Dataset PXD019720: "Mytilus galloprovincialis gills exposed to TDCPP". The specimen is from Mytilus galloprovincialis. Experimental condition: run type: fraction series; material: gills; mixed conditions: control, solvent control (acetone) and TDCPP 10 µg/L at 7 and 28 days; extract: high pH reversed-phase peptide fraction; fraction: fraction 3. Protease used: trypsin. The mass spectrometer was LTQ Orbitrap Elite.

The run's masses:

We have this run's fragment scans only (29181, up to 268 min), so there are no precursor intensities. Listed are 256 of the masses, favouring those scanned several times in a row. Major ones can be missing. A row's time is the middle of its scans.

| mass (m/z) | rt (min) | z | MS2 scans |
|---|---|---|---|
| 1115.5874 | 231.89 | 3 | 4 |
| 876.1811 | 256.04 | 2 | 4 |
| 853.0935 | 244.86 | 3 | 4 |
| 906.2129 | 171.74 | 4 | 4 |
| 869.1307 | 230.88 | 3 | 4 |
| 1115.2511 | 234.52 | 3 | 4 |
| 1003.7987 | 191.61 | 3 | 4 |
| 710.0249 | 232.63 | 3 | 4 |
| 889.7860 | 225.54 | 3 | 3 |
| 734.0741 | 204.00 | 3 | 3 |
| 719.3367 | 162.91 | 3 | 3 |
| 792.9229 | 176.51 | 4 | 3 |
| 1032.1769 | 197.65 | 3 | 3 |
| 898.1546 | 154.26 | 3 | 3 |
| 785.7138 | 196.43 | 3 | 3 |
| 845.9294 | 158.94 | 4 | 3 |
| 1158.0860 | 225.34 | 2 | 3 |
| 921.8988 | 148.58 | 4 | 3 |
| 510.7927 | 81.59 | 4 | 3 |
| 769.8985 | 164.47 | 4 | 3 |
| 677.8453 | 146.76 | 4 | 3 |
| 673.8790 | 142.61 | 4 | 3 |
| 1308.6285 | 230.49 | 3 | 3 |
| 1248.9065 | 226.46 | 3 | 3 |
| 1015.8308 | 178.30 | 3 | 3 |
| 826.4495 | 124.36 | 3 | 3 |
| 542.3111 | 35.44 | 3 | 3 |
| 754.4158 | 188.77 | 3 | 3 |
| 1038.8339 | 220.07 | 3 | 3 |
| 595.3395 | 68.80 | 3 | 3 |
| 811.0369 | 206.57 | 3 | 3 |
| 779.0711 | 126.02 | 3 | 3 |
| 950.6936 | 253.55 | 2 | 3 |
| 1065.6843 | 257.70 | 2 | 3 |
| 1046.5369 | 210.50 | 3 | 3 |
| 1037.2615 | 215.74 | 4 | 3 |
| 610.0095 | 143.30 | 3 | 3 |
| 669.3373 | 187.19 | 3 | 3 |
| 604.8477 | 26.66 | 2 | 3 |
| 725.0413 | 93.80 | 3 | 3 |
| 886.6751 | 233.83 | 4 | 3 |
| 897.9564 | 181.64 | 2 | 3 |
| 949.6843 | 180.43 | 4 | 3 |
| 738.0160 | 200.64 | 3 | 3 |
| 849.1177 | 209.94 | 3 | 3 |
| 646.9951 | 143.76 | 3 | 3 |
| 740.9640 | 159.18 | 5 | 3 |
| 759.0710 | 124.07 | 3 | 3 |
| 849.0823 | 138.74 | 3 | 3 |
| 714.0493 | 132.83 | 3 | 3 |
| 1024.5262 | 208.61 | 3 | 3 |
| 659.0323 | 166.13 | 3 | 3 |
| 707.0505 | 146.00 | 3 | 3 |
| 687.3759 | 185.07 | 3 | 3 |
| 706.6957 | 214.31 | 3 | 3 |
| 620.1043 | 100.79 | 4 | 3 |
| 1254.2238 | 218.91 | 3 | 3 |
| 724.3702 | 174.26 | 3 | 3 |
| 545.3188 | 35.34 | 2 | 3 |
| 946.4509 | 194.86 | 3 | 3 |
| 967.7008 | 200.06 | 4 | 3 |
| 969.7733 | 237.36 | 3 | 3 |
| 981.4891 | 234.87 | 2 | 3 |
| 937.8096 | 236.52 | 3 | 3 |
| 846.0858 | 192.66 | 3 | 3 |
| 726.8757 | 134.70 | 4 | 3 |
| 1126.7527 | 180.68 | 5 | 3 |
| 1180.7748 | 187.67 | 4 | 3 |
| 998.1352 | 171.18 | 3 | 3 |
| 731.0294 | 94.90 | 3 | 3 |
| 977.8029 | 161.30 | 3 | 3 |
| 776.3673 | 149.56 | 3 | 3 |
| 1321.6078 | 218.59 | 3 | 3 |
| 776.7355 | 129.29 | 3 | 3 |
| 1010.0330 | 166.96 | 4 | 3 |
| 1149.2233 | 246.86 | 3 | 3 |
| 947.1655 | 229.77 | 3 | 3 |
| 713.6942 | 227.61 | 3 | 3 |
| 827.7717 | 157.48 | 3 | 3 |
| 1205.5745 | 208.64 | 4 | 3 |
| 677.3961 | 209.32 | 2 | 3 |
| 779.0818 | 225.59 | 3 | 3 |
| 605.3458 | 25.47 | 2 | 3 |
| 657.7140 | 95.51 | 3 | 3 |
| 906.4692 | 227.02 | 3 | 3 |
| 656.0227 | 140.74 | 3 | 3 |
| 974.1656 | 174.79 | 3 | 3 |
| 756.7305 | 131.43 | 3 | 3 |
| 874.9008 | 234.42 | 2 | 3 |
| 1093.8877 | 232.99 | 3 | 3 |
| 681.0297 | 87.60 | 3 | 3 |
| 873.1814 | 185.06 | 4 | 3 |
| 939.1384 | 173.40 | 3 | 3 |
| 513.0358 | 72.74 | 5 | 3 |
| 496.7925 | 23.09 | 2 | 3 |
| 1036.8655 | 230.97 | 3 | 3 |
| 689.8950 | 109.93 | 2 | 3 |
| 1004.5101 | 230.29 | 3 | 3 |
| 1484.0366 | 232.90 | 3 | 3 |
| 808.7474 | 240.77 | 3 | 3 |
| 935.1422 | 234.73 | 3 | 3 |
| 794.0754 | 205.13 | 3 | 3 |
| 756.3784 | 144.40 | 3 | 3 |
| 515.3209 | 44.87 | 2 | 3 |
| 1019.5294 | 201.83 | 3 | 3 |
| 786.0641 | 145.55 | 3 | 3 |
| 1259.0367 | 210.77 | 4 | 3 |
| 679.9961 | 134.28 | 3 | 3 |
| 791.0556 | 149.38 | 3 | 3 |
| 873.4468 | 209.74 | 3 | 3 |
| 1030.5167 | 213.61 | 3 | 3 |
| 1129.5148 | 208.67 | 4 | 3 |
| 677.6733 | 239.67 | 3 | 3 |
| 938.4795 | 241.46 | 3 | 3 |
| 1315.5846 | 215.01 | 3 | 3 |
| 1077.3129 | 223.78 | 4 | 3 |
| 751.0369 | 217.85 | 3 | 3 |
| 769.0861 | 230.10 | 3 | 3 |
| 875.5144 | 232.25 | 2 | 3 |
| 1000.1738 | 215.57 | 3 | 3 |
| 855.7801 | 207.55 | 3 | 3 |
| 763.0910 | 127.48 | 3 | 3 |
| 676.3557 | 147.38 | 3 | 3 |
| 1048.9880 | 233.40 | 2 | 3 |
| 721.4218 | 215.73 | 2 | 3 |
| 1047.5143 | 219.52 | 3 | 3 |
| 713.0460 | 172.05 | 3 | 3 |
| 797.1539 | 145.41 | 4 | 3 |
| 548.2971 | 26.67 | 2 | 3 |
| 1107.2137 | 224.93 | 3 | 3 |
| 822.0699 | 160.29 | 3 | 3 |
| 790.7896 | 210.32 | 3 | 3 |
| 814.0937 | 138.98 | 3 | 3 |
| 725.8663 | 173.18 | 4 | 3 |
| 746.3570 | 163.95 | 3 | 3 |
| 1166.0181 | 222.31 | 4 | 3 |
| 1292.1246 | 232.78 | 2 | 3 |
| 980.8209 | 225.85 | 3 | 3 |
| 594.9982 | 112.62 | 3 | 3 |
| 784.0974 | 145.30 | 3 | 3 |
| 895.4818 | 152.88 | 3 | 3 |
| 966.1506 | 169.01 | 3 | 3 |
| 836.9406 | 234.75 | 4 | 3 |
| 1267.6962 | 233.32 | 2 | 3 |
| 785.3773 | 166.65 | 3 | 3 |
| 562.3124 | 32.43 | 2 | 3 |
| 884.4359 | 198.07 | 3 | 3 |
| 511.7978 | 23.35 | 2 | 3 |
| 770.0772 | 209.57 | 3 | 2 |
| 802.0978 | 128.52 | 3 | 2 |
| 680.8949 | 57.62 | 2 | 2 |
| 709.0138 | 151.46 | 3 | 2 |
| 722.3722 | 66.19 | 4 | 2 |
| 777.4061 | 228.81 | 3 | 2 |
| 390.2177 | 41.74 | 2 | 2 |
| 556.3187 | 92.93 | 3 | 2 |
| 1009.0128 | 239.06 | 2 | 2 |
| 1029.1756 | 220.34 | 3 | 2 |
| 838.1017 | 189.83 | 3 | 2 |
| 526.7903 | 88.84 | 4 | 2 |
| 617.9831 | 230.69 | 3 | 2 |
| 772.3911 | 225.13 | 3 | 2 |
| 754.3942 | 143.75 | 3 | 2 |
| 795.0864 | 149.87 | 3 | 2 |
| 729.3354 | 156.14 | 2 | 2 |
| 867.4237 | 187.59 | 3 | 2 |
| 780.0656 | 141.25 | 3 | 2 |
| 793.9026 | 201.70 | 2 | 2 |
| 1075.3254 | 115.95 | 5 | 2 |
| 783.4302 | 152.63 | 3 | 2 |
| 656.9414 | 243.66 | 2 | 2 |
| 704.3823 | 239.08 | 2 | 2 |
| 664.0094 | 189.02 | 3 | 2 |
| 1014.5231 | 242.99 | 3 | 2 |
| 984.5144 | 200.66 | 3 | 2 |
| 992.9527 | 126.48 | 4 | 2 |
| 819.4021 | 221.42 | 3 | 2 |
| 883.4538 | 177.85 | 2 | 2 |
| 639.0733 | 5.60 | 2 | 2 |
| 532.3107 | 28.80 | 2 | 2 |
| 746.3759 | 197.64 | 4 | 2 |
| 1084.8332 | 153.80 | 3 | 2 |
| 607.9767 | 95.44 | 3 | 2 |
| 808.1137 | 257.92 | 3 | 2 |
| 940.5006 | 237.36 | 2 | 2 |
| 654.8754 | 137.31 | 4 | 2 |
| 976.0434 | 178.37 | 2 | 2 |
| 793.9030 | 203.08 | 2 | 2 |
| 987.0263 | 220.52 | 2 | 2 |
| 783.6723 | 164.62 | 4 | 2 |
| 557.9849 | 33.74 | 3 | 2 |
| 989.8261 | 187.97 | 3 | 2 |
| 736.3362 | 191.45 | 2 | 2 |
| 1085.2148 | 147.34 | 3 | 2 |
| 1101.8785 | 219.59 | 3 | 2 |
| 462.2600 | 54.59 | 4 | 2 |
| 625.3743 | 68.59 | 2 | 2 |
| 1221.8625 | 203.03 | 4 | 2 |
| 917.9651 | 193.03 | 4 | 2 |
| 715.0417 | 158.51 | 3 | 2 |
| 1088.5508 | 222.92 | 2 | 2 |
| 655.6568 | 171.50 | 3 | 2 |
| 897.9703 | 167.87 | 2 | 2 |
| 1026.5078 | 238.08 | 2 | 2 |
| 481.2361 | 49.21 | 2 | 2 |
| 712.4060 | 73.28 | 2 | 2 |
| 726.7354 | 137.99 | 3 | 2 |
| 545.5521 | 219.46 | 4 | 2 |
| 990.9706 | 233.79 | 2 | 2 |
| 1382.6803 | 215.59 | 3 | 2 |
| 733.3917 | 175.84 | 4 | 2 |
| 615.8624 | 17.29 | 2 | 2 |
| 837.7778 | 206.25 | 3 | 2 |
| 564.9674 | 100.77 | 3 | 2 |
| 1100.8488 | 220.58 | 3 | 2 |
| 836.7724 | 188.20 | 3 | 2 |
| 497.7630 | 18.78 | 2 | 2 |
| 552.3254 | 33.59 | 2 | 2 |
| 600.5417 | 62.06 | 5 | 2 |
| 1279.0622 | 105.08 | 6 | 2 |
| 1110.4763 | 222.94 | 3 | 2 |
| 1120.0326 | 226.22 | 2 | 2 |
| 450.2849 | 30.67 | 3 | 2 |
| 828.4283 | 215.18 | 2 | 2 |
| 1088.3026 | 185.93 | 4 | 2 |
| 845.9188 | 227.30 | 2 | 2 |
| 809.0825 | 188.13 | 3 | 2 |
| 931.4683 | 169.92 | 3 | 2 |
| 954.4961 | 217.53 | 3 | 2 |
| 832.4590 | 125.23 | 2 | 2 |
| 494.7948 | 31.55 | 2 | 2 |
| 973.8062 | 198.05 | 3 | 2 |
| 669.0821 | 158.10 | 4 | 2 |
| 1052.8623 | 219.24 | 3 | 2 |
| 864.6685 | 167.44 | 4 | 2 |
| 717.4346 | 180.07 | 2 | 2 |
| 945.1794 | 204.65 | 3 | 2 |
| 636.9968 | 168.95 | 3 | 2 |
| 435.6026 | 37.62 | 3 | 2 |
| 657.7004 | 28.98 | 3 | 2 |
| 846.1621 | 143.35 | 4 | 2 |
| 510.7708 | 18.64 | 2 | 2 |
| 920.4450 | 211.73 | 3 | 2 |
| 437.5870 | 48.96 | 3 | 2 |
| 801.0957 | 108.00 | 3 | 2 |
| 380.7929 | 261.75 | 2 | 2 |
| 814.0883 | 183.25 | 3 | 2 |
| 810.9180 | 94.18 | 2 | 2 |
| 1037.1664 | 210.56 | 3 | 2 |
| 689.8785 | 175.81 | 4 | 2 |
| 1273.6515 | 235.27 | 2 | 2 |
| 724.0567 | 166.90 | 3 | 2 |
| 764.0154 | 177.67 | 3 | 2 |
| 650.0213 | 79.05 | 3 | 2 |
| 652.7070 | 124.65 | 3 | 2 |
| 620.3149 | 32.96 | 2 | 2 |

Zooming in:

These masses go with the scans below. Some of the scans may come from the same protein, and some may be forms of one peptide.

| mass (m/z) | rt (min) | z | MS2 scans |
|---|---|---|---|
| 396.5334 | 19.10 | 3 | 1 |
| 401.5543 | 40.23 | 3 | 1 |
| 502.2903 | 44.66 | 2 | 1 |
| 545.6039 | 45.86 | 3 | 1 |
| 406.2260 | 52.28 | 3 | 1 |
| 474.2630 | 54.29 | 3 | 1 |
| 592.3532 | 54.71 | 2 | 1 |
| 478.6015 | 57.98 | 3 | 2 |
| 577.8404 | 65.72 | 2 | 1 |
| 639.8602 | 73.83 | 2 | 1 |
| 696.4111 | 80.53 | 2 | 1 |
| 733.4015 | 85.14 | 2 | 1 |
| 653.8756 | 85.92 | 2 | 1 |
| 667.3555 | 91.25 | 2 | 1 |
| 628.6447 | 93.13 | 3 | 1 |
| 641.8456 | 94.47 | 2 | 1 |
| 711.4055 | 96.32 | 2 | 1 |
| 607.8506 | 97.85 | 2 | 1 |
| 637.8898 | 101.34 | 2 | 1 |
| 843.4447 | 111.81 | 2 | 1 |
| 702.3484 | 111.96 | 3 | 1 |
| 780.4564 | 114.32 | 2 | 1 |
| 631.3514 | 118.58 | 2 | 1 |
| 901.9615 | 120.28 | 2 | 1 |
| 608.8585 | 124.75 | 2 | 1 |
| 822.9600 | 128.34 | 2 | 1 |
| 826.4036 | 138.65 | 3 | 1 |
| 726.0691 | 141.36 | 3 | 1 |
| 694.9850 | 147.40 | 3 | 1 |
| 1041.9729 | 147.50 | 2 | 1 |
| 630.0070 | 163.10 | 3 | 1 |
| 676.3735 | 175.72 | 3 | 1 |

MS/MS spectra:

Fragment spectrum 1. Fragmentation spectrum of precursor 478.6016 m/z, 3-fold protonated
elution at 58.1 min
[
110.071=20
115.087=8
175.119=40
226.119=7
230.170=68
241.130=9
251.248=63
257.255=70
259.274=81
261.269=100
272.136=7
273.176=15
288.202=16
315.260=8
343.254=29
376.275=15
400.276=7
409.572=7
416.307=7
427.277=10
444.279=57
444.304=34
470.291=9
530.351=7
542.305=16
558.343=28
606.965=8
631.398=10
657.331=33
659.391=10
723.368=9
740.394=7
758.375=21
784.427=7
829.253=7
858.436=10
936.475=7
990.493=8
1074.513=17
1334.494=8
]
Identified fragments: {"y1 +R": 175.119, "y2 +L": 288.202, "b1 +[+229.1629]-L": 343.254, "b2 +T": 444.304, "b3 +N": 558.343, "b4 +T": 659.391, "b7 +TDD": 990.493, "y3-NH3": 427.277, "y4-NH3": 542.305, "y5-NH3": 657.331, "y6-NH3": 758.375, "y9-NH3": 1074.513, "b6-NH3": 858.436, "a1": 315.260, "a2": 416.307, "a3": 530.351, "a4": 631.398, "cleaved tag": 230.170}
Possible peptides:
1. [+229.1629]-LTNTTDDRLR 99%
Protein: U-box domain-containing protein (MGAL_10B000890, A0A8B6HT28)

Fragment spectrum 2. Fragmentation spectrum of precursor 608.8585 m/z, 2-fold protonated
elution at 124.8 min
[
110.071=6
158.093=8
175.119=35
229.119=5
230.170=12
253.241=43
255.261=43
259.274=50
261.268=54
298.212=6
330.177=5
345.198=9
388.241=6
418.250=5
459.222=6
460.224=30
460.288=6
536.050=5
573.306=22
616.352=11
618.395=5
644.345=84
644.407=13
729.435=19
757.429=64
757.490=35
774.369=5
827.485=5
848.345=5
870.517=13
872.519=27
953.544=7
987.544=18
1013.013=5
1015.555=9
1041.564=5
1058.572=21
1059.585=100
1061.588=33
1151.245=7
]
Identified fragments: {"y1 +R": 175.119, "y4 +LTA": 460.288, "y6 +AL": 644.407, "y7 +I": 757.490, "y8 +D": 872.519, "b1 +[+229.1629]-D": 345.198, "b2 +D": 460.224, "b3 +I": 573.306, "b4 +A": 644.345, "b5 +L": 757.429, "b6 +L": 870.517, "y1-NH3": 158.093, "y3-NH3": 330.177, "b7-H2O": 953.544, "a4": 616.352, "a5": 729.435, "internal DI": 229.119, "internal IAL": 298.212, "cleaved tag": 230.170}
Possible peptides:
1. [+229.1629]-DDIALLTAR 99%
Protein: Mitochondria-eating protein (MGAL_10B062351, A0A8B6E895)

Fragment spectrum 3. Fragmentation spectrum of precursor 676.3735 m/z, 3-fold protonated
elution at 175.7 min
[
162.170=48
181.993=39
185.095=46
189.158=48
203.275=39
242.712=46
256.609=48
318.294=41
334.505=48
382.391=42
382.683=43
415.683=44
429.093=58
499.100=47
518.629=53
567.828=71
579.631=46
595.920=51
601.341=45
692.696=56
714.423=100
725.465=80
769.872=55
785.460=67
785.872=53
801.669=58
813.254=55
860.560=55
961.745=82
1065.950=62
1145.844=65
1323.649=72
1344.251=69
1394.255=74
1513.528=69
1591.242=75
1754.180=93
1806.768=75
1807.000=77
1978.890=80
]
Identified fragments: {"y7": 725.465, "b3 +[+229.1629]-EIE": 601.341, "b4 +I": 714.423, "b5 +A": 785.460}
Possible peptides:
1. [+229.1629]-EIEIAEQEMPGVIALR 90%
Protein: Adenosylhomocysteinase (MGAL_10B038663, A0A8B6G4Q1)

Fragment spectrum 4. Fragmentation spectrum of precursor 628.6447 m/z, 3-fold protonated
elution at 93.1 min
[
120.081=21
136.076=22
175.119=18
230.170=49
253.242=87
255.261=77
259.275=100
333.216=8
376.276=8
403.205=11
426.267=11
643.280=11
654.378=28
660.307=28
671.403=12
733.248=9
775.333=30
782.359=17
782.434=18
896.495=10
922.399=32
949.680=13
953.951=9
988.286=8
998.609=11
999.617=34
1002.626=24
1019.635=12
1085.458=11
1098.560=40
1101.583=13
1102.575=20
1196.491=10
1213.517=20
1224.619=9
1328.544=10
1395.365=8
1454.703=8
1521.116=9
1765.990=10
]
Identified fragments: {"y1 +R": 175.119, "y3 +NN": 403.205, "y5 +QE": 660.307, "y6 +D": 775.333, "y7 +F": 922.399, "y8 +Y": 1085.458, "y9 +Q": 1213.517, "y10 +D": 1328.544, "b4": 671.403, "b8": 1224.619, "y5-NH3": 643.280, "y9-NH3": 1196.491, "b2-NH3": 426.267, "b4-NH3": 654.378, "b5-NH3": 782.434, "immonium F": 120.081, "immonium Y": 136.076, "cleaved tag": 230.170}
Possible peptides:
1. [+229.1629]-GRIDQYFDQENNR 99%
Protein: Uncharacterized protein (MGAL_10B052215, A0A8B6CHD2)

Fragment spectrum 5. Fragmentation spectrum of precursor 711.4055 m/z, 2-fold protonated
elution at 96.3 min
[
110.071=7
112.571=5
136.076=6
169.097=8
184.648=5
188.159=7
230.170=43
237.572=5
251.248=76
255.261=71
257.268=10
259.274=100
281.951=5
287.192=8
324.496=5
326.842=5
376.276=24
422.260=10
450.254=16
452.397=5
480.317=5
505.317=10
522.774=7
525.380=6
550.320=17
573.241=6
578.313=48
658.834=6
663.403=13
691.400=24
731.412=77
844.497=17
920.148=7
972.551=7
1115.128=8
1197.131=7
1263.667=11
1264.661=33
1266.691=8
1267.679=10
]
Identified fragments: {"y1 +K[+229.1629]": 376.276, "y2 +E": 505.317, "y4 +PE": 731.412, "y5 +I": 844.497, "y6 +Q": 972.551, "b1 +[+229.1629]-G": 287.192, "b2 +Y": 450.254, "b3 +Q": 578.313, "b4 +I": 691.400, "a2": 422.260, "a3": 550.320, "a4": 663.403, "immonium Y": 136.076, "cleaved tag": 230.170}
Possible peptides:
1. [+229.1629]-GYQIPEEK[+229.1629] 99%
Protein: Oxaloacetate tautomerase FAHD1, mitochondrial (MGAL_10B071490, A0A8B6D5D2)

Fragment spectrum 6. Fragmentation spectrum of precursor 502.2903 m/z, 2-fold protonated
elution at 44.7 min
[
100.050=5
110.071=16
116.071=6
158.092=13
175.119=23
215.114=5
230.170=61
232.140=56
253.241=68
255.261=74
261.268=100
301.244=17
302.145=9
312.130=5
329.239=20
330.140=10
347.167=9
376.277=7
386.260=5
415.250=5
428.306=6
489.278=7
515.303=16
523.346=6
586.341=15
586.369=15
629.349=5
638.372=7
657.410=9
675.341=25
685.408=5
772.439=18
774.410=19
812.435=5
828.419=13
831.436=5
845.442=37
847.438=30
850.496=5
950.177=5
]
Identified fragments: {"y1 +R": 175.119, "y2 +G": 232.140, "y5 +AVS": 489.278, "y7 +GE": 675.341, "b1 +[+229.1629]-V": 329.239, "b2 +G": 386.260, "b3 +E": 515.303, "b4 +A": 586.341, "b5 +V": 685.408, "b6 +S": 772.439, "y1-NH3": 158.092, "y2-NH3": 215.114, "y3-NH3": 302.145, "a1": 301.244, "a5": 657.410, "cleaved tag": 230.170}
Possible peptides:
1. [+229.1629]-VGEAVSGR 99%
Protein: Uncharacterized protein (MGAL_10B071818, A0A8B6D982)

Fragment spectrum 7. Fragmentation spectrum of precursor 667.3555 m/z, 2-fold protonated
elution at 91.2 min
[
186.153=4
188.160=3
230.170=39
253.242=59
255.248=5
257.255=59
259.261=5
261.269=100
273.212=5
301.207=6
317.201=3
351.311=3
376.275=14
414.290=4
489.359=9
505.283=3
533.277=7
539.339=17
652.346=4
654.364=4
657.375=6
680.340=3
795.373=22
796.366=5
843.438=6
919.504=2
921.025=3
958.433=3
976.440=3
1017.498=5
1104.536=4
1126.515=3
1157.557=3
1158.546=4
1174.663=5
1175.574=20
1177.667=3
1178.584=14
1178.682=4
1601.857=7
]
Identified fragments: {"y1 +K[+229.1629]": 376.275, "y2 +Y": 539.339, "y3 +D": 654.364, "y6 +SEF": 1017.498, "b1 +[+229.1629]-S": 317.201, "b3 +SE": 533.277, "b4 +F": 680.340, "b5 +D": 795.373, "b6 +Y": 958.433, "a3": 505.283, "a4": 652.346, "cleaved tag": 230.170}
Possible peptides:
1. [+229.1629]-SSEFDYK[+229.1629] 95%
Protein: Uncharacterized protein (AM593_06111, A0A3L5TR23)

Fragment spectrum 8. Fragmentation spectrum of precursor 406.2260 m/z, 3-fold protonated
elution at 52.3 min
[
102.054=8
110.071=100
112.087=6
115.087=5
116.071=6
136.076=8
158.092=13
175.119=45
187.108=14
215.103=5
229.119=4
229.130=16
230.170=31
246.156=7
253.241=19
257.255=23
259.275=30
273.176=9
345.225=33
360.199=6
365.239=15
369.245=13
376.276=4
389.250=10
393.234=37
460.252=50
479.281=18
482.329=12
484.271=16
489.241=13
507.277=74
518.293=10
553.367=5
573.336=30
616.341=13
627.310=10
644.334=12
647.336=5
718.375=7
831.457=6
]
Identified fragments: {"y1 +R": 175.119, "y2 +A": 246.156, "y3 +V": 345.225, "y4 +D": 460.252, "y5 +L": 573.336, "b1 +[+229.1629]-Y": 393.234, "b2 +N": 507.277, "b3 +H": 644.334, "y1-NH3": 158.092, "y2-NH3": 229.130, "b3-NH3": 627.310, "a1": 365.239, "a2": 479.281, "a3": 616.341, "internal DV-CO": 187.108, "internal DV": 215.103, "internal LD": 229.119, "immonium H": 110.071, "immonium R-NH3": 112.087, "immonium Y": 136.076, "cleaved tag": 230.170}
Possible peptides:
1. [+229.1629]-YNHLDVAR 99%
Protein: Ion transport domain-containing protein (MGAL_10B009015, A0A8B6GIP7)

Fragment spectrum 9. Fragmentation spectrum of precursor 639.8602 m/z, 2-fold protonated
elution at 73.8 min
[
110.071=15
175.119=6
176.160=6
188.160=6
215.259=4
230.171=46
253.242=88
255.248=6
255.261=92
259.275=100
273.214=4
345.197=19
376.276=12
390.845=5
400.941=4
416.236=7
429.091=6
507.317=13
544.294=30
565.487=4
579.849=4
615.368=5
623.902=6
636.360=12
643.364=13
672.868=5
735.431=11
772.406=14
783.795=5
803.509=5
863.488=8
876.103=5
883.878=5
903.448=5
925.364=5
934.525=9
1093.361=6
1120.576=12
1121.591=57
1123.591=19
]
Identified fragments: {"y1 +K[+229.1629]": 376.276, "y2 +M": 507.317, "y3 +E": 636.360, "y4 +V": 735.431, "y5 +Q": 863.488, "y6 +A": 934.525, "b1 +[+229.1629]-D": 345.197, "b2 +A": 416.236, "b3 +Q": 544.294, "b4 +V": 643.364, "b5 +E": 772.406, "b6 +M": 903.448, "a4": 615.368, "cleaved tag": 230.171}
Possible peptides:
1. [+229.1629]-DAQVEMK[+229.1629] 99%
Protein: prostaglandin-endoperoxide synthase (MGAL_10B072841, A0A8B6H908)

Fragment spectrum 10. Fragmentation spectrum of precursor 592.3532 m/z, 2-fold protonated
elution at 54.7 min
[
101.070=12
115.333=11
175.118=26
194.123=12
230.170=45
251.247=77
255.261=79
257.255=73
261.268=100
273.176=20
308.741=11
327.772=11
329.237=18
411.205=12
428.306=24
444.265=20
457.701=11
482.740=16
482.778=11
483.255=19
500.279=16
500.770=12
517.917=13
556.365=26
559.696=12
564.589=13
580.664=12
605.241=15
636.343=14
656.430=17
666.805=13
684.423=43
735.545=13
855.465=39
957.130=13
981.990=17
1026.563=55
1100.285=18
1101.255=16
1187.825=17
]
Identified fragments: {"y1 +R": 175.118, "y4 +PVE": 500.279, "y7 +VQQ": 855.465, "b1 +[+229.1629]-V": 329.237, "b2 +V": 428.306, "b3 +Q": 556.365, "b4 +Q": 684.423, "y4-NH3": 483.255, "a4": 656.430, "immonium Q": 101.070, "cleaved tag": 230.170}
Possible peptides:
1. [+229.1629]-VVQQPVER 95%
Protein: Uncharacterized protein (MGAL_10B071559, A0A8B6CUP4)

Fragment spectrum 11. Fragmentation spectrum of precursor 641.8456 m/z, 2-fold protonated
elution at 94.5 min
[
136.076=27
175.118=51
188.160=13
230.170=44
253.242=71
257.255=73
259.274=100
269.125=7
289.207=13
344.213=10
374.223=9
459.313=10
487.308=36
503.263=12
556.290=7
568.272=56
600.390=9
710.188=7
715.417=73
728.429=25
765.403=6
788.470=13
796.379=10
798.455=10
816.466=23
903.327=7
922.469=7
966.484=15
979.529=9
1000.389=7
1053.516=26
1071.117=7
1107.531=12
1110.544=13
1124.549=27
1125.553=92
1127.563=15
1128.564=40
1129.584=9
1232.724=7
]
Identified fragments: {"y1 +R": 175.118, "y4 +TYE": 568.272, "y6 +ID": 796.379, "y8 +GL": 966.484, "b2 +[+229.1629]-SG": 374.223, "b3 +L": 487.308, "b4 +I": 600.390, "b5 +D": 715.417, "b6 +T": 816.466, "b7 +Y": 979.529, "b6-H2O": 798.455, "a1": 289.207, "a3": 459.313, "a6": 788.470, "immonium Y": 136.076, "cleaved tag": 230.170}
Possible peptides:
1. [+229.1629]-SGLIDTYER 99%
Protein: Mitochondria-eating protein (MGAL_10B062351, A0A8B6E895)

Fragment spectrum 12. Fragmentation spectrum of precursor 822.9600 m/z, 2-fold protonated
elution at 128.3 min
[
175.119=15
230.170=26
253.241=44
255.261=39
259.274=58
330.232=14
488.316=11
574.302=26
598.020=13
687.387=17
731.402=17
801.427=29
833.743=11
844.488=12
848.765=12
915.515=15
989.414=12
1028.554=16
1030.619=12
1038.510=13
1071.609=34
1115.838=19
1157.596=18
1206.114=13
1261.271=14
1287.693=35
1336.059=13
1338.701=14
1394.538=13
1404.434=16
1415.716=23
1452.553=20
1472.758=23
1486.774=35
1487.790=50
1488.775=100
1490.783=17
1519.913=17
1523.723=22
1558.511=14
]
Identified fragments: {"y1 +R": 175.119, "y4 +VIT": 488.316, "y6 +NE": 731.402, "y7 +L": 844.488, "y9 +LN": 1071.609, "y11 +TD": 1287.693, "b3 +[+229.1629]-QTD": 574.302, "b4 +L": 687.387, "b5 +N": 801.427, "b7 +LN": 1028.554, "b8 +E": 1157.596, "a1": 330.232, "cleaved tag": 230.170}
Possible peptides:
1. [+229.1629]-QTDLNLNEVITR 99%
Protein: Sperm flagellar protein 2 (MGAL_10B022787, A0A8B6BJV7)

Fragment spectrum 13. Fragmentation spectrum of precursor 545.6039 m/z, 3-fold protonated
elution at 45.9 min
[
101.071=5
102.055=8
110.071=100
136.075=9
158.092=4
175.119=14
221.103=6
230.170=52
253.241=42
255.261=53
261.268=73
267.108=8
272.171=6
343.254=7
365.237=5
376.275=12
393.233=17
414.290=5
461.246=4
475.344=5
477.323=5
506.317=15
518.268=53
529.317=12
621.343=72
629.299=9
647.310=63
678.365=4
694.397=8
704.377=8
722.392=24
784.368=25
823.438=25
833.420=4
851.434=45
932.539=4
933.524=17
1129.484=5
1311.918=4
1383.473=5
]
Identified fragments: {"y1 +R": 175.119, "y4 +SQA": 461.246, "y5 +G": 518.268, "y6 +E": 647.310, "y7 +H": 784.368, "y10 +DTE": 1129.484, "b1 +[+229.1629]-Y": 393.233, "b2 +I": 506.317, "b3 +D": 621.343, "b4 +T": 722.392, "b5 +E": 851.434, "y1-NH3": 158.092, "y6-H2O": 629.299, "b4-H2O": 704.377, "b5-H2O": 833.420, "a1": 365.237, "a4": 694.397, "a5": 823.438, "internal EH": 267.108, "immonium Q": 101.071, "immonium E": 102.055, "immonium H": 110.071, "immonium Y": 136.075, "cleaved tag": 230.170}
Possible peptides:
1. [+229.1629]-YIDTEHEGSQAR 99%
Protein: Protein transport protein SEC23 (MGAL_10B000911, A0A8B6BZ28)

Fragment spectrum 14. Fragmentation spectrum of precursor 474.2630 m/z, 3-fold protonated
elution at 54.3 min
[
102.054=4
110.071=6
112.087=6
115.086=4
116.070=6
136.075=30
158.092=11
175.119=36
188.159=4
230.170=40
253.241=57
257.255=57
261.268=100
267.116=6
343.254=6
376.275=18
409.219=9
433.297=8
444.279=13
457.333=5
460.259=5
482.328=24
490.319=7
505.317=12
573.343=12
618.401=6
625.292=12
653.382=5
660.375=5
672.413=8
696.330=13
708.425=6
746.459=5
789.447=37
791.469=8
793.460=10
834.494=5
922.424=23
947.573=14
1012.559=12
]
Identified fragments: {"y1 +R": 175.119, "y3 +YA": 409.219, "y5 +SE": 625.292, "y6 +A": 696.330, "y8 +PE": 922.424, "b1 +[+229.1629]-I": 343.254, "b7": 1012.559, "y1-NH3": 158.092, "b2-NH3": 482.328, "b4-NH3": 708.425, "immonium E": 102.054, "immonium R-NH3": 112.087, "immonium Y": 136.075, "cleaved tag": 230.170}
Possible peptides:
1. [+229.1629]-IRPEASEYAR 99%
Protein: Uncharacterized protein (MGAL_10B052215, A0A8B6CHD2)

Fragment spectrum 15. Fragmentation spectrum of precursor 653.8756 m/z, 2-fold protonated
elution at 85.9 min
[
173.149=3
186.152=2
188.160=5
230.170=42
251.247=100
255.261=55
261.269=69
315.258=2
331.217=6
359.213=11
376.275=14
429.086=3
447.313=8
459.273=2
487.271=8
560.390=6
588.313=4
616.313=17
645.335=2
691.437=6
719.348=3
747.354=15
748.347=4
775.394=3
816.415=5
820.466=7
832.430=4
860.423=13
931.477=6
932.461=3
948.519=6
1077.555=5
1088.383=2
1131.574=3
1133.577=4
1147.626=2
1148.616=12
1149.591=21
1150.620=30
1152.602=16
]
Identified fragments: {"y1 +K[+229.1629]": 376.275, "y2 +A": 447.313, "y4 +ML": 691.437, "b1 +[+229.1629]-E": 359.213, "b2 +Q": 487.271, "b3 +E": 616.313, "b4 +M": 747.354, "b6 +LA": 931.477, "a1": 331.217, "a2": 459.273, "a3": 588.313, "cleaved tag": 230.170}
Possible peptides:
1. [+229.1629]-EQEMLAK[+229.1629] 99%
Protein: U-box domain-containing protein (MGAL_10B000890, A0A8B6HT28)

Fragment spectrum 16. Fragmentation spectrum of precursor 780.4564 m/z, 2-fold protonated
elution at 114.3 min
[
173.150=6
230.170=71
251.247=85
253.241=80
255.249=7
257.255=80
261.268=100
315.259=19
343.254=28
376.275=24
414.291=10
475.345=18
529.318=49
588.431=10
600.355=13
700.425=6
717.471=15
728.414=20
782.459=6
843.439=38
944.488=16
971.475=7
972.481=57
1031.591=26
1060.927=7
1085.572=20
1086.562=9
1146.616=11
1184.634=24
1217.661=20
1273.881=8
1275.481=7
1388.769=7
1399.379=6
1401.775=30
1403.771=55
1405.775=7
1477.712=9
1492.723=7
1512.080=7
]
Identified fragments: {"y1 +K[+229.1629]": 376.275, "y2 +V": 475.345, "y3 +I": 588.431, "y4 +E": 717.471, "y7 +AQD": 1031.591, "y8 +D": 1146.616, "y9 +A": 1217.661, "b1 +[+229.1629]-L": 343.254, "b2 +A": 414.291, "b3 +D": 529.318, "b4 +A": 600.355, "b5 +Q": 728.414, "b6 +D": 843.439, "b7 +E": 972.481, "b8 +I": 1085.572, "b9 +V": 1184.634, "a1": 315.259, "a7": 944.488, "cleaved tag": 230.170}
Possible peptides:
1. [+229.1629]-LADAQDEIVK[+229.1629] 99%
Protein: Mitochondria-eating protein (MGAL_10B062351, A0A8B6E895)

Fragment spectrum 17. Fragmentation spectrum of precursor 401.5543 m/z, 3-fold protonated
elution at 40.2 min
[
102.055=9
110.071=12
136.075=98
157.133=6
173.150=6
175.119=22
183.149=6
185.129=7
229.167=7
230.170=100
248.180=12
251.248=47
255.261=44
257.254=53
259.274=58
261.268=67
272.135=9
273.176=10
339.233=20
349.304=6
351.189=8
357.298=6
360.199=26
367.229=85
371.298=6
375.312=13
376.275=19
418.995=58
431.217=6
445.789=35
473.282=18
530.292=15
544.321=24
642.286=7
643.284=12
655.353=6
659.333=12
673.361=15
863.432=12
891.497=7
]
Identified fragments: {"y1 +R": 175.119, "y3 +AN": 360.199, "y4 +L": 473.282, "y5 +A": 544.321, "y6 +E": 673.361, "b1 +[+229.1629]-H": 367.229, "b2 +Y": 530.292, "b3 +E": 659.333, "y2-NH3": 272.135, "y6-H2O": 655.353, "a1": 339.233, "immonium E": 102.055, "immonium H": 110.071, "immonium Y": 136.075, "cleaved tag": 230.170}
Possible peptides:
1. [+229.1629]-HYEALANR 99%
Protein: Protein transport protein SEC23 (MGAL_10B000911, A0A8B6BZ28)

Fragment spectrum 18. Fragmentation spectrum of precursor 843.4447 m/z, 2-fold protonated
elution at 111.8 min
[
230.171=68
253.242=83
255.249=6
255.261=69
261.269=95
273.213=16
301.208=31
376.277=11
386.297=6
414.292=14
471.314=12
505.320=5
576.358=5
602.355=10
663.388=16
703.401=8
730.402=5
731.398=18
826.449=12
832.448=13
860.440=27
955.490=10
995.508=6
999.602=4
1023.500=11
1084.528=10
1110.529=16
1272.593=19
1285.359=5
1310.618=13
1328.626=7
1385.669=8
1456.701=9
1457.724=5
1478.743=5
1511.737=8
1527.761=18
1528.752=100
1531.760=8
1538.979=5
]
Identified fragments: {"y1 +K[+229.1629]": 376.277, "y2 +E": 505.320, "y3 +A": 576.358, "y4 +S": 663.388, "y5 +Y": 826.449, "y6 +E": 955.490, "y7 +E": 1084.528, "y9 +GM": 1272.593, "y10 +L": 1385.669, "b1 +[+229.1629]-A": 301.208, "b2 +L": 414.292, "b3 +G": 471.314, "b4 +M": 602.355, "b5 +E": 731.398, "b6 +E": 860.440, "b7 +Y": 1023.500, "b8 +S": 1110.529, "b10 +AE": 1310.618, "a1": 273.213, "a2": 386.297, "a5": 703.401, "a6": 832.448, "a7": 995.508, "cleaved tag": 230.171}
Possible peptides:
1. [+229.1629]-ALGMEEYSAEK[+229.1629] 99%
Protein: U-box domain-containing protein (MGAL_10B000890, A0A8B6HT28)

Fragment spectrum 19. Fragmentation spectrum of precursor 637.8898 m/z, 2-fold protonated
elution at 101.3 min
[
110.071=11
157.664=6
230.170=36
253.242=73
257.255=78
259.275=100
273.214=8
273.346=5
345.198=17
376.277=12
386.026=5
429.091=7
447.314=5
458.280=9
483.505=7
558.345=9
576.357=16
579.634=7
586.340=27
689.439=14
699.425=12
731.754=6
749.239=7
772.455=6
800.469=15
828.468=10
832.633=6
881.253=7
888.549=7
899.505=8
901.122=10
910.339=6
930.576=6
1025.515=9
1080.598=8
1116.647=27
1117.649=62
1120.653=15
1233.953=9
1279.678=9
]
Identified fragments: {"y1 +K[+229.1629]": 376.277, "y2 +A": 447.314, "y3 +E": 576.357, "y4 +L": 689.439, "y6 +LQ": 930.576, "b1 +[+229.1629]-D": 345.198, "b2 +L": 458.280, "b3 +Q": 586.340, "b4 +L": 699.425, "b5 +E": 828.468, "b6 +A": 899.505, "y5-NH3": 800.469, "a3": 558.345, "cleaved tag": 230.170}
Possible peptides:
1. [+229.1629]-DLQLEAK[+229.1629] 98%
Protein: Oxaloacetate tautomerase FAHD1, mitochondrial (MGAL_10B071490, A0A8B6D5D2)

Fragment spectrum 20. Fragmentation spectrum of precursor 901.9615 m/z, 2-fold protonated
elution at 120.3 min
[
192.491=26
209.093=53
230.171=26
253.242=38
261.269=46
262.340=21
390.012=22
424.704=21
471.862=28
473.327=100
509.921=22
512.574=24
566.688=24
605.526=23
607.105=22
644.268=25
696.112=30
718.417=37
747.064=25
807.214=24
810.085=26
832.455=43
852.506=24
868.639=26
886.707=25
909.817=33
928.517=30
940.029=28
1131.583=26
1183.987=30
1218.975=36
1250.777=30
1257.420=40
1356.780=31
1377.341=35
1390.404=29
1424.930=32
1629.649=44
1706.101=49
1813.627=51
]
Identified fragments: {"y2 +PK[+229.1629]": 473.327, "y4 +MN": 718.417, "y5 +N": 832.455, "y6-NH3": 928.517, "cleaved tag": 230.171}
Possible peptides:
1. [+42.0106]-TTTPANTELNMNPK[+229.1629] 60%
2. other 40%
Protein: Radial spoke head protein 4A (MGAL_10B056313, A0A8B6FT60), if the peptide is right

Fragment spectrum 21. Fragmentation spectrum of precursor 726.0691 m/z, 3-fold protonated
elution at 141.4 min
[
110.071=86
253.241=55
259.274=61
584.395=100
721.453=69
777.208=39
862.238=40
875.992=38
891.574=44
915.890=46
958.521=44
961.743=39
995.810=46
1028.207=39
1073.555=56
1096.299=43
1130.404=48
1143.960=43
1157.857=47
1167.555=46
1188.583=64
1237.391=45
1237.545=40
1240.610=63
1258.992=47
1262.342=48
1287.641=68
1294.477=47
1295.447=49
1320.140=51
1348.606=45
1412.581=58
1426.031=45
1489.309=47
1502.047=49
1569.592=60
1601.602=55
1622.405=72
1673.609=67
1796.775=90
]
Identified fragments: {"y8": 958.521, "y9 +D": 1073.555, "y10 +D": 1188.583, "y11 +V": 1287.641, "b3 +[+229.1629]-QLL": 584.395, "b4 +H": 721.453, "immonium H": 110.071}
Possible peptides:
1. [+229.1629]-QLLHAPVDDAQEILQTR 90%
Protein: Protein transport protein SEC23 (MGAL_10B000911, A0A8B6BZ28)

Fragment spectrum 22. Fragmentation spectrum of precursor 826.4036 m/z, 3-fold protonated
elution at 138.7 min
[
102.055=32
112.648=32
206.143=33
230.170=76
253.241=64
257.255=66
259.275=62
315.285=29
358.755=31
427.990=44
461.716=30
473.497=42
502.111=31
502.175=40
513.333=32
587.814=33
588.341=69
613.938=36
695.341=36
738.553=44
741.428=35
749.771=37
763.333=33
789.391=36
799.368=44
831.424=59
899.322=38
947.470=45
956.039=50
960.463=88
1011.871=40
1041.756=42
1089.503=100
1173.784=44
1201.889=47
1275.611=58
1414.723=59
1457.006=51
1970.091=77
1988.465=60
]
Identified fragments: {"y7": 789.391, "y9 +SA": 947.470, "y12 +QEA": 1275.611, "b4": 588.341, "b6 +QD": 831.424, "b7 +E": 960.463, "b8 +E": 1089.503, "internal QDEE": 502.175, "immonium E": 102.055, "cleaved tag": 230.170}
Possible peptides:
1. [+229.1629]-MVGAQDEELQEASAGC[+57.0215]IGNIR 90%
Protein: U-box domain-containing protein (MGAL_10B000890, A0A8B6HT28)

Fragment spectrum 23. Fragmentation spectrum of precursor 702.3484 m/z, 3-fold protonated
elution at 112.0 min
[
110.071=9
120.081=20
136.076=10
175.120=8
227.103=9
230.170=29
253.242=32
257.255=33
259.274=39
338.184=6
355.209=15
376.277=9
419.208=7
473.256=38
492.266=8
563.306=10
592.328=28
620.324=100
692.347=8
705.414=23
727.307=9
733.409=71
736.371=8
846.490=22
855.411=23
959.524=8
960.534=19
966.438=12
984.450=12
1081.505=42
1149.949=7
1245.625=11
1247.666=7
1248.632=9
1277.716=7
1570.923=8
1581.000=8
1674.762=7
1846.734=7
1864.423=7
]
Identified fragments: {"y1 +R": 175.120, "y3 +PM[+15.9949]": 419.208, "b2 +[+229.1629]-EN": 473.256, "b3 +F": 620.324, "b4 +I": 733.409, "b5 +I": 846.490, "b6 +N": 960.534, "y3-CH4SO": 355.209, "y4-CH4SO": 492.266, "y5-CH4SO": 563.306, "y6-CH4SO": 692.347, "y7-CH4SO": 855.411, "y8-CH4SO": 984.450, "y9-CH4SO": 1081.505, "a3": 592.328, "a4": 705.414, "internal PE": 227.103, "internal PEYEAH": 727.307, "immonium H": 110.071, "immonium F": 120.081, "immonium Y": 136.076, "cleaved tag": 230.170}
Possible peptides:
1. [+229.1629]-ENFIINPEYEAHPM[+15.9949]R 99%
Protein: Radial spoke head protein 4A (MGAL_10B056313, A0A8B6FT60)

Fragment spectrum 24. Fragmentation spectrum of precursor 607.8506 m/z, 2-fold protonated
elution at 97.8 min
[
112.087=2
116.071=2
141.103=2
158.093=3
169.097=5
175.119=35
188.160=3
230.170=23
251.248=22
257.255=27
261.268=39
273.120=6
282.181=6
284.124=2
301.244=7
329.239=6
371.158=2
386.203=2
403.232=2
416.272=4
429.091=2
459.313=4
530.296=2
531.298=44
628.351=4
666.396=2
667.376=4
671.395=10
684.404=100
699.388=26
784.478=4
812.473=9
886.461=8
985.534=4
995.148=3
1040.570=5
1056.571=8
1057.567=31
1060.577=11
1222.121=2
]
Identified fragments: {"y1 +R": 175.119, "y3 +LD": 403.232, "y6 +PAI": 684.404, "y8 +SD": 886.461, "b1 +[+229.1629]-V": 329.239, "b2 +S": 416.272, "b3 +D": 531.298, "b4 +P": 628.351, "b5 +A": 699.388, "b6 +I": 812.473, "y1-NH3": 158.093, "y2-NH3": 273.120, "y3-NH3": 386.203, "y6-H2O": 666.396, "y6-NH3": 667.376, "a1": 301.244, "a5": 671.395, "a6": 784.478, "internal PA-CO": 141.103, "internal PA": 169.097, "internal PAI": 282.181, "internal DPA": 284.124, "internal SDPA": 371.158, "immonium R-NH3": 112.087, "cleaved tag": 230.170}
Possible peptides:
1. [+229.1629]-VSDPAILDR 99%
Protein: Tumor necrosis factor ligand superfamily member 10 (MGAL_10B011385, A0A8B6DJQ5)

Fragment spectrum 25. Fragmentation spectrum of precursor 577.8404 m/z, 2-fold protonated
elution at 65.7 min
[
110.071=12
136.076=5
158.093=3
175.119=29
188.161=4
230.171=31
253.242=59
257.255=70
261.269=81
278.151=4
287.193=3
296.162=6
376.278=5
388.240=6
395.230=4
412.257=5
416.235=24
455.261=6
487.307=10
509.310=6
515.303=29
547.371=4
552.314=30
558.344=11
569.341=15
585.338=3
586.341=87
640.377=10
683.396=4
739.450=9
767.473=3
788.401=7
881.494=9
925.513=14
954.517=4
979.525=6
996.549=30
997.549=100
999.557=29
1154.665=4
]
Identified fragments: {"y1 +R": 175.119, "y5": 569.341, "y6 +A": 640.377, "y7 +V": 739.450, "b1 +[+229.1629]-G": 287.193, "b2 +E": 416.235, "b3 +V": 515.303, "b4 +A": 586.341, "b5 +P": 683.396, "b7 +PT": 881.494, "y1-NH3": 158.093, "y4-NH3": 455.261, "y5-NH3": 552.314, "a2": 388.240, "a3": 487.307, "a4": 558.344, "internal PPT-H2O": 278.151, "internal PPT": 296.162, "internal PPTV": 395.230, "cleaved tag": 230.171}
Possible peptides:
1. [+229.1629]-GEVAPPTVR 99%
Protein: Uncharacterized protein (MGAL_10B052215, A0A8B6CHD2)

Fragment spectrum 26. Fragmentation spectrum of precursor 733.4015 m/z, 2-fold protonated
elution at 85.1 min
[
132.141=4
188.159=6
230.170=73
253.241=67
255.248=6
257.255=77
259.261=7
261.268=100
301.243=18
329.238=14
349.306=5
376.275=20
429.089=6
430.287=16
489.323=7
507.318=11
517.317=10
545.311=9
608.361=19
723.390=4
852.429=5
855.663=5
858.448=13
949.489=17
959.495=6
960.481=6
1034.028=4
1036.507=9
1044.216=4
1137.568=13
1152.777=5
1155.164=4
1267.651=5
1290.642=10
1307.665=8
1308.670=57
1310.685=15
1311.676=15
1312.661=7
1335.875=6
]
Identified fragments: {"y1 +K[+229.1629]": 376.275, "y2 +M": 507.318, "y3 +T": 608.361, "y4 +D": 723.390, "y5 +E": 852.429, "y6 +P": 949.489, "y7 +S": 1036.507, "y8 +T": 1137.568, "b1 +[+229.1629]-V": 329.238, "b2 +T": 430.287, "b3 +S": 517.317, "b6 +PED": 858.448, "b7 +T": 959.495, "a1": 301.243, "a3": 489.323, "cleaved tag": 230.170}
Possible peptides:
1. [+229.1629]-VTSPEDTMK[+229.1629] 99%
Protein: Phosphomannomutase (MGAL_10B014054, A0A8B6DHY4)

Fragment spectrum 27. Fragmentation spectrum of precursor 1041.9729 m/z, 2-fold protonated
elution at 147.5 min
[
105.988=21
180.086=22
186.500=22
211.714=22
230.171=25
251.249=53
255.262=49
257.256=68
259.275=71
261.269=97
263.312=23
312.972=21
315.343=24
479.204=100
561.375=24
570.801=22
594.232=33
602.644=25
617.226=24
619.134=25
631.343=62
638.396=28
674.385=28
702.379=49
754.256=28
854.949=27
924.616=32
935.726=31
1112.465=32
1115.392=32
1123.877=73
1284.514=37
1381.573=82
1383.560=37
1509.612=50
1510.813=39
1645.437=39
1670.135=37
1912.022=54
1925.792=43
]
Identified fragments: {"y4": 479.204, "y5 +D": 594.232, "y9": 1112.465, "y11 +GD": 1284.514, "y12 +P": 1381.573, "y14 +GA": 1509.612, "b4": 631.343, "b5 +A": 702.379, "a5": 674.385, "cleaved tag": 230.171}
Possible peptides:
1. [+229.1629]-GTWGAPGDELFEDGSC[+57.0215]R 90%
Protein: Programmed cell death protein 4 (MGAL_10B022127, A0A8B6GZ77)

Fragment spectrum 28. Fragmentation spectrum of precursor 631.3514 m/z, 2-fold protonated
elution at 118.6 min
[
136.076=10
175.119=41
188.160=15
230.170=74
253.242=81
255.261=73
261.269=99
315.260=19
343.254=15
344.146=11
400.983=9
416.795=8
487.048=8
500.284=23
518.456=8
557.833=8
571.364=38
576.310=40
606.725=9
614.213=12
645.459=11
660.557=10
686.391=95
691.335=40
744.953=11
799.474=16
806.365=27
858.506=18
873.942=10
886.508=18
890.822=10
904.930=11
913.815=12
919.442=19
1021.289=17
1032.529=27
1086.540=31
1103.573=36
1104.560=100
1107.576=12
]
Identified fragments: {"y1 +R": 175.119, "y5": 576.310, "y6 +D": 691.335, "y7 +D": 806.365, "y8 +L": 919.442, "b1 +[+229.1629]-L": 343.254, "b3 +LD": 571.364, "b4 +D": 686.391, "b5 +L": 799.474, "b6 +S": 886.508, "a1": 315.260, "a6": 858.506, "internal LDD": 344.146, "cleaved tag": 230.170}
Possible peptides:
1. [+229.1629]-LLDDLSSNR 99%
Protein: Doublecortin domain-containing protein (MGAL_10B029054, A0A8B6DSZ8)

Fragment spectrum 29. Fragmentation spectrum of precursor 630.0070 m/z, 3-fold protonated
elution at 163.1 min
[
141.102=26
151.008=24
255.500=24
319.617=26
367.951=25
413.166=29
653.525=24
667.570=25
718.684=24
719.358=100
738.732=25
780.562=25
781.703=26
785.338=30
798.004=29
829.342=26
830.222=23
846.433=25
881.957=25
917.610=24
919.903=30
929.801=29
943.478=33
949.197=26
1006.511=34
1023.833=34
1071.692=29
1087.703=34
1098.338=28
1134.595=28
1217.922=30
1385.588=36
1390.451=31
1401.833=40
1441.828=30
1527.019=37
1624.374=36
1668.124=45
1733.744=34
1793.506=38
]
Identified fragments: {"y8": 846.433, "y9 +P": 943.478, "b4": 719.358}
Possible peptides:
1. [+229.1629]-TC[+57.0215]IDLLPADEVSLGR 30%
2. [+229.1629]-TC[+57.0215]LDLLPADEVSLGR 30%
3. other 40%
I/L variants: identical fragment masses.
Protein: Uncharacterized protein (MGAL_10B012551, A0A8B6H523), if the peptide is right

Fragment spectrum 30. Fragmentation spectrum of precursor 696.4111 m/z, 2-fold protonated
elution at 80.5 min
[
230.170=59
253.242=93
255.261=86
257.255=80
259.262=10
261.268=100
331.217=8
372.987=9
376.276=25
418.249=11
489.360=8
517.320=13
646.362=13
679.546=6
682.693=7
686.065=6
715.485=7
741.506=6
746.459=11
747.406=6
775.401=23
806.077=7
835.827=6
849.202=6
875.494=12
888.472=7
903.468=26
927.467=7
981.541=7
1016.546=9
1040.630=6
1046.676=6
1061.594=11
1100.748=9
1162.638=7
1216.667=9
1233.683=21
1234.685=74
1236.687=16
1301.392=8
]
Identified fragments: {"y1 +K[+229.1629]": 376.276, "y2 +I": 489.360, "y4 +EQ": 746.459, "y5 +E": 875.494, "y7 +SV": 1061.594, "b1 +[+229.1629]-T": 331.217, "b2 +S": 418.249, "b3 +V": 517.320, "b4 +E": 646.362, "b5 +E": 775.401, "b6 +Q": 903.468, "b7 +I": 1016.546, "a5": 747.406, "cleaved tag": 230.170}
Possible peptides:
1. [+229.1629]-TSVEEQIK[+229.1629] 99%
Protein: Coiled-coil domain-containing protein 189 (MGAL_10B004396, A0A8B6HFV4)

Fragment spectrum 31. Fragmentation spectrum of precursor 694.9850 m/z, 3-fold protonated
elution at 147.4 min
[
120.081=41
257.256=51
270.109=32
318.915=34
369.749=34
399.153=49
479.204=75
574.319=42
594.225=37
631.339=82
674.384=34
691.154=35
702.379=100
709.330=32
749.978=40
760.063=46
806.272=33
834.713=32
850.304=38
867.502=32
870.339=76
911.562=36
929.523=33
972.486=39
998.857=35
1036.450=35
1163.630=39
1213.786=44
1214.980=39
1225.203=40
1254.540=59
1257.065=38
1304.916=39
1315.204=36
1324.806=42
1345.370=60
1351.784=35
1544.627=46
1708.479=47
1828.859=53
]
Same neutral mass as scan 27, at another charge and at about the same time. The peaks in common include that scan's b4, b5, y4 and y5.
Identified fragments: {"y4": 479.204, "y5 +D": 594.225, "y7 +FE": 870.339, "b3 +[+229.1629]-GTW": 574.319, "b4 +G": 631.339, "b5 +A": 702.379, "a5": 674.384, "internal PGD": 270.109, "internal PGDE": 399.153, "immonium F": 120.081}
Possible peptides:
1. [+229.1629]-GTWGAPGDELFEDGSC[+57.0215]R 90%
Protein: Programmed cell death protein 4 (MGAL_10B022127, A0A8B6GZ77)

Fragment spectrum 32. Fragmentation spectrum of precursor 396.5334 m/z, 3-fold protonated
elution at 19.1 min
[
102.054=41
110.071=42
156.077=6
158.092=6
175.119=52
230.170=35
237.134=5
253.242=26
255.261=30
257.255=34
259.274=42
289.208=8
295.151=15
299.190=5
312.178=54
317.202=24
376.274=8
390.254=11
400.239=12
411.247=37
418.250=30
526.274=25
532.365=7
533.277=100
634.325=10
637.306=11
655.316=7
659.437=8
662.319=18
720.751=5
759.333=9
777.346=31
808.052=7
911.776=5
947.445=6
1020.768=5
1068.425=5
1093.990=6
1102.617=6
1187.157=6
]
Identified fragments: {"y1 +R": 175.119, "y2 +H": 312.178, "y3 +V": 411.247, "y4 +D": 526.274, "y5 +E": 655.316, "b1 +[+229.1629]-S": 317.202, "b2 +T": 418.250, "b3 +D": 533.277, "b4 +E": 662.319, "b5 +D": 777.346, "y1-NH3": 158.092, "y2-NH3": 295.151, "y5-H2O": 637.306, "b2-H2O": 400.239, "b5-H2O": 759.333, "a1": 289.208, "a2": 390.254, "a4": 634.325, "internal VH": 237.134, "immonium E": 102.054, "immonium H": 110.071, "cleaved tag": 230.170}
Possible peptides:
1. [+229.1629]-STDEDVHR 99%
Protein: U-box domain-containing protein (MGAL_10B000890, A0A8B6HT28)

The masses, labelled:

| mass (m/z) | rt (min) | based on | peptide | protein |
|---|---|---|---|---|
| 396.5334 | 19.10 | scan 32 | [+229.1629]-STDEDVHR | U-box domain-containing protein (A0A8B6HT28) |
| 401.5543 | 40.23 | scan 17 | [+229.1629]-HYEALANR | Protein transport protein SEC23 (A0A8B6BZ28) |
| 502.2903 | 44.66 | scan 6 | [+229.1629]-VGEAVSGR | Uncharacterized protein (A0A8B6D982) |
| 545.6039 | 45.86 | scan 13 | [+229.1629]-YIDTEHEGSQAR | Protein transport protein SEC23 (A0A8B6BZ28) |
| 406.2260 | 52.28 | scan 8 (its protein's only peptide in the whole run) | [+229.1629]-YNHLDVAR | Ion transport domain-containing protein (A0A8B6GIP7) (rests on one peptide) |
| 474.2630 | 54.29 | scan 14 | [+229.1629]-IRPEASEYAR | Uncharacterized protein (A0A8B6CHD2) |
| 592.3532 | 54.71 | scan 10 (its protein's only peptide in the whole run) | [+229.1629]-VVQQPVER | Uncharacterized protein (A0A8B6CUP4) (rests on one peptide) |
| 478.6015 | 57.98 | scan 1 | [+229.1629]-LTNTTDDRLR | U-box domain-containing protein (A0A8B6HT28) |
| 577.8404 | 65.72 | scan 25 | [+229.1629]-GEVAPPTVR | Uncharacterized protein (A0A8B6CHD2) |
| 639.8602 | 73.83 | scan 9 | [+229.1629]-DAQVEMK[+229.1629] | prostaglandin-endoperoxide synthase (A0A8B6H908) |
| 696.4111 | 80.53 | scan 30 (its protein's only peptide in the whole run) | [+229.1629]-TSVEEQIK[+229.1629] | Coiled-coil domain-containing protein 189 (A0A8B6HFV4) (rests on one peptide) |
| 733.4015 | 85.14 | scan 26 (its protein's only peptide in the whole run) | [+229.1629]-VTSPEDTMK[+229.1629] | Phosphomannomutase (A0A8B6DHY4) (rests on one peptide) |
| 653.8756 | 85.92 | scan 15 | [+229.1629]-EQEMLAK[+229.1629] | U-box domain-containing protein (A0A8B6HT28) |
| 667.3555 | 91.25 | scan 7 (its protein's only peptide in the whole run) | [+229.1629]-SSEFDYK[+229.1629] | Uncharacterized protein (A0A3L5TR23) (rests on one peptide) |
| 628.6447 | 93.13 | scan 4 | [+229.1629]-GRIDQYFDQENNR | Uncharacterized protein (A0A8B6CHD2) |
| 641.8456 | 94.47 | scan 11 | [+229.1629]-SGLIDTYER | Mitochondria-eating protein (A0A8B6E895) |
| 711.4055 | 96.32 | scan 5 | [+229.1629]-GYQIPEEK[+229.1629] | Oxaloacetate tautomerase FAHD1, mitochondrial (A0A8B6D5D2) |
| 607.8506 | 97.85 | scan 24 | [+229.1629]-VSDPAILDR | Tumor necrosis factor ligand superfamily member 10 (A0A8B6DJQ5) |
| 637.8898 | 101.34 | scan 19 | [+229.1629]-DLQLEAK[+229.1629] | Oxaloacetate tautomerase FAHD1, mitochondrial (A0A8B6D5D2) |
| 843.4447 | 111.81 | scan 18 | [+229.1629]-ALGMEEYSAEK[+229.1629] | U-box domain-containing protein (A0A8B6HT28) |
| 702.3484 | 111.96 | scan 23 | [+229.1629]-ENFIINPEYEAHPM[+15.9949]R | Radial spoke head protein 4A (A0A8B6FT60) |
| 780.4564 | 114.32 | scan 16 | [+229.1629]-LADAQDEIVK[+229.1629] | Mitochondria-eating protein (A0A8B6E895) |
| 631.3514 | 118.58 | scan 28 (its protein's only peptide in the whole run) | [+229.1629]-LLDDLSSNR | Doublecortin domain-containing protein (A0A8B6DSZ8) (rests on one peptide) |
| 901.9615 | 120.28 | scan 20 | [+42.0106]-TTTPANTELNMNPK[+229.1629] (uncertain) | Radial spoke head protein 4A (A0A8B6FT60), if the peptide is right |
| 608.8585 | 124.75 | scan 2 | [+229.1629]-DDIALLTAR | Mitochondria-eating protein (A0A8B6E895) |
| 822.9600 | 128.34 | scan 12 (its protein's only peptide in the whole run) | [+229.1629]-QTDLNLNEVITR | Sperm flagellar protein 2 (A0A8B6BJV7) (rests on one peptide) |
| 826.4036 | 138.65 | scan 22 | [+229.1629]-MVGAQDEELQEASAGC[+57.0215]IGNIR | U-box domain-containing protein (A0A8B6HT28) |
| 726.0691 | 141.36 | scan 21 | [+229.1629]-QLLHAPVDDAQEILQTR | Protein transport protein SEC23 (A0A8B6BZ28) |
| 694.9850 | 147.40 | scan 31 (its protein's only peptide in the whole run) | [+229.1629]-GTWGAPGDELFEDGSC[+57.0215]R | Programmed cell death protein 4 (A0A8B6GZ77) (rests on one peptide) |
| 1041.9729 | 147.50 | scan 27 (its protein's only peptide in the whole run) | [+229.1629]-GTWGAPGDELFEDGSC[+57.0215]R | Programmed cell death protein 4 (A0A8B6GZ77) (rests on one peptide) |
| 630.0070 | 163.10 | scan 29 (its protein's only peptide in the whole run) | [+229.1629]-TC[+57.0215]IDLLPADEVSLGR (only a guess) | Uncharacterized protein (A0A8B6H523), if the peptide is right (rests on one peptide) |
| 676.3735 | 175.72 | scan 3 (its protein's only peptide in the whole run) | [+229.1629]-EIEIAEQEMPGVIALR | Adenosylhomocysteinase (A0A8B6G4Q1) (rests on one peptide) |

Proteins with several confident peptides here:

- Scans 1, 15, 18, 22 and 32: 5 peptides of U-box domain-containing protein (MGAL_10B000890, A0A8B6HT28). These scans cover residues 168-174, 408-418, 951-960, 995-1002 and 1033-1053 of its 1065 residues.
- Scans 2, 11 and 16: 3 peptides of Mitochondria-eating protein (MGAL_10B062351, A0A8B6E895). These scans cover residues 205-213, 244-253 and 258-266 of its 810 residues.
- Scans 4, 14 and 25: 3 peptides of Uncharacterized protein (MGAL_10B052215, A0A8B6CHD2). These scans cover residues 20-29, 111-123 and 318-326 of its 391 residues.
- Scans 5 and 19: 2 peptides of Oxaloacetate tautomerase FAHD1, mitochondrial (MGAL_10B071490, A0A8B6D5D2). These scans cover residues 78-85 and 103-109 of its 218 residues.
- Scans 13, 17 and 21: 3 peptides of Protein transport protein SEC23 (MGAL_10B000911, A0A8B6BZ28). These scans cover residues 337-344, 690-706 and 712-723 of its 783 residues.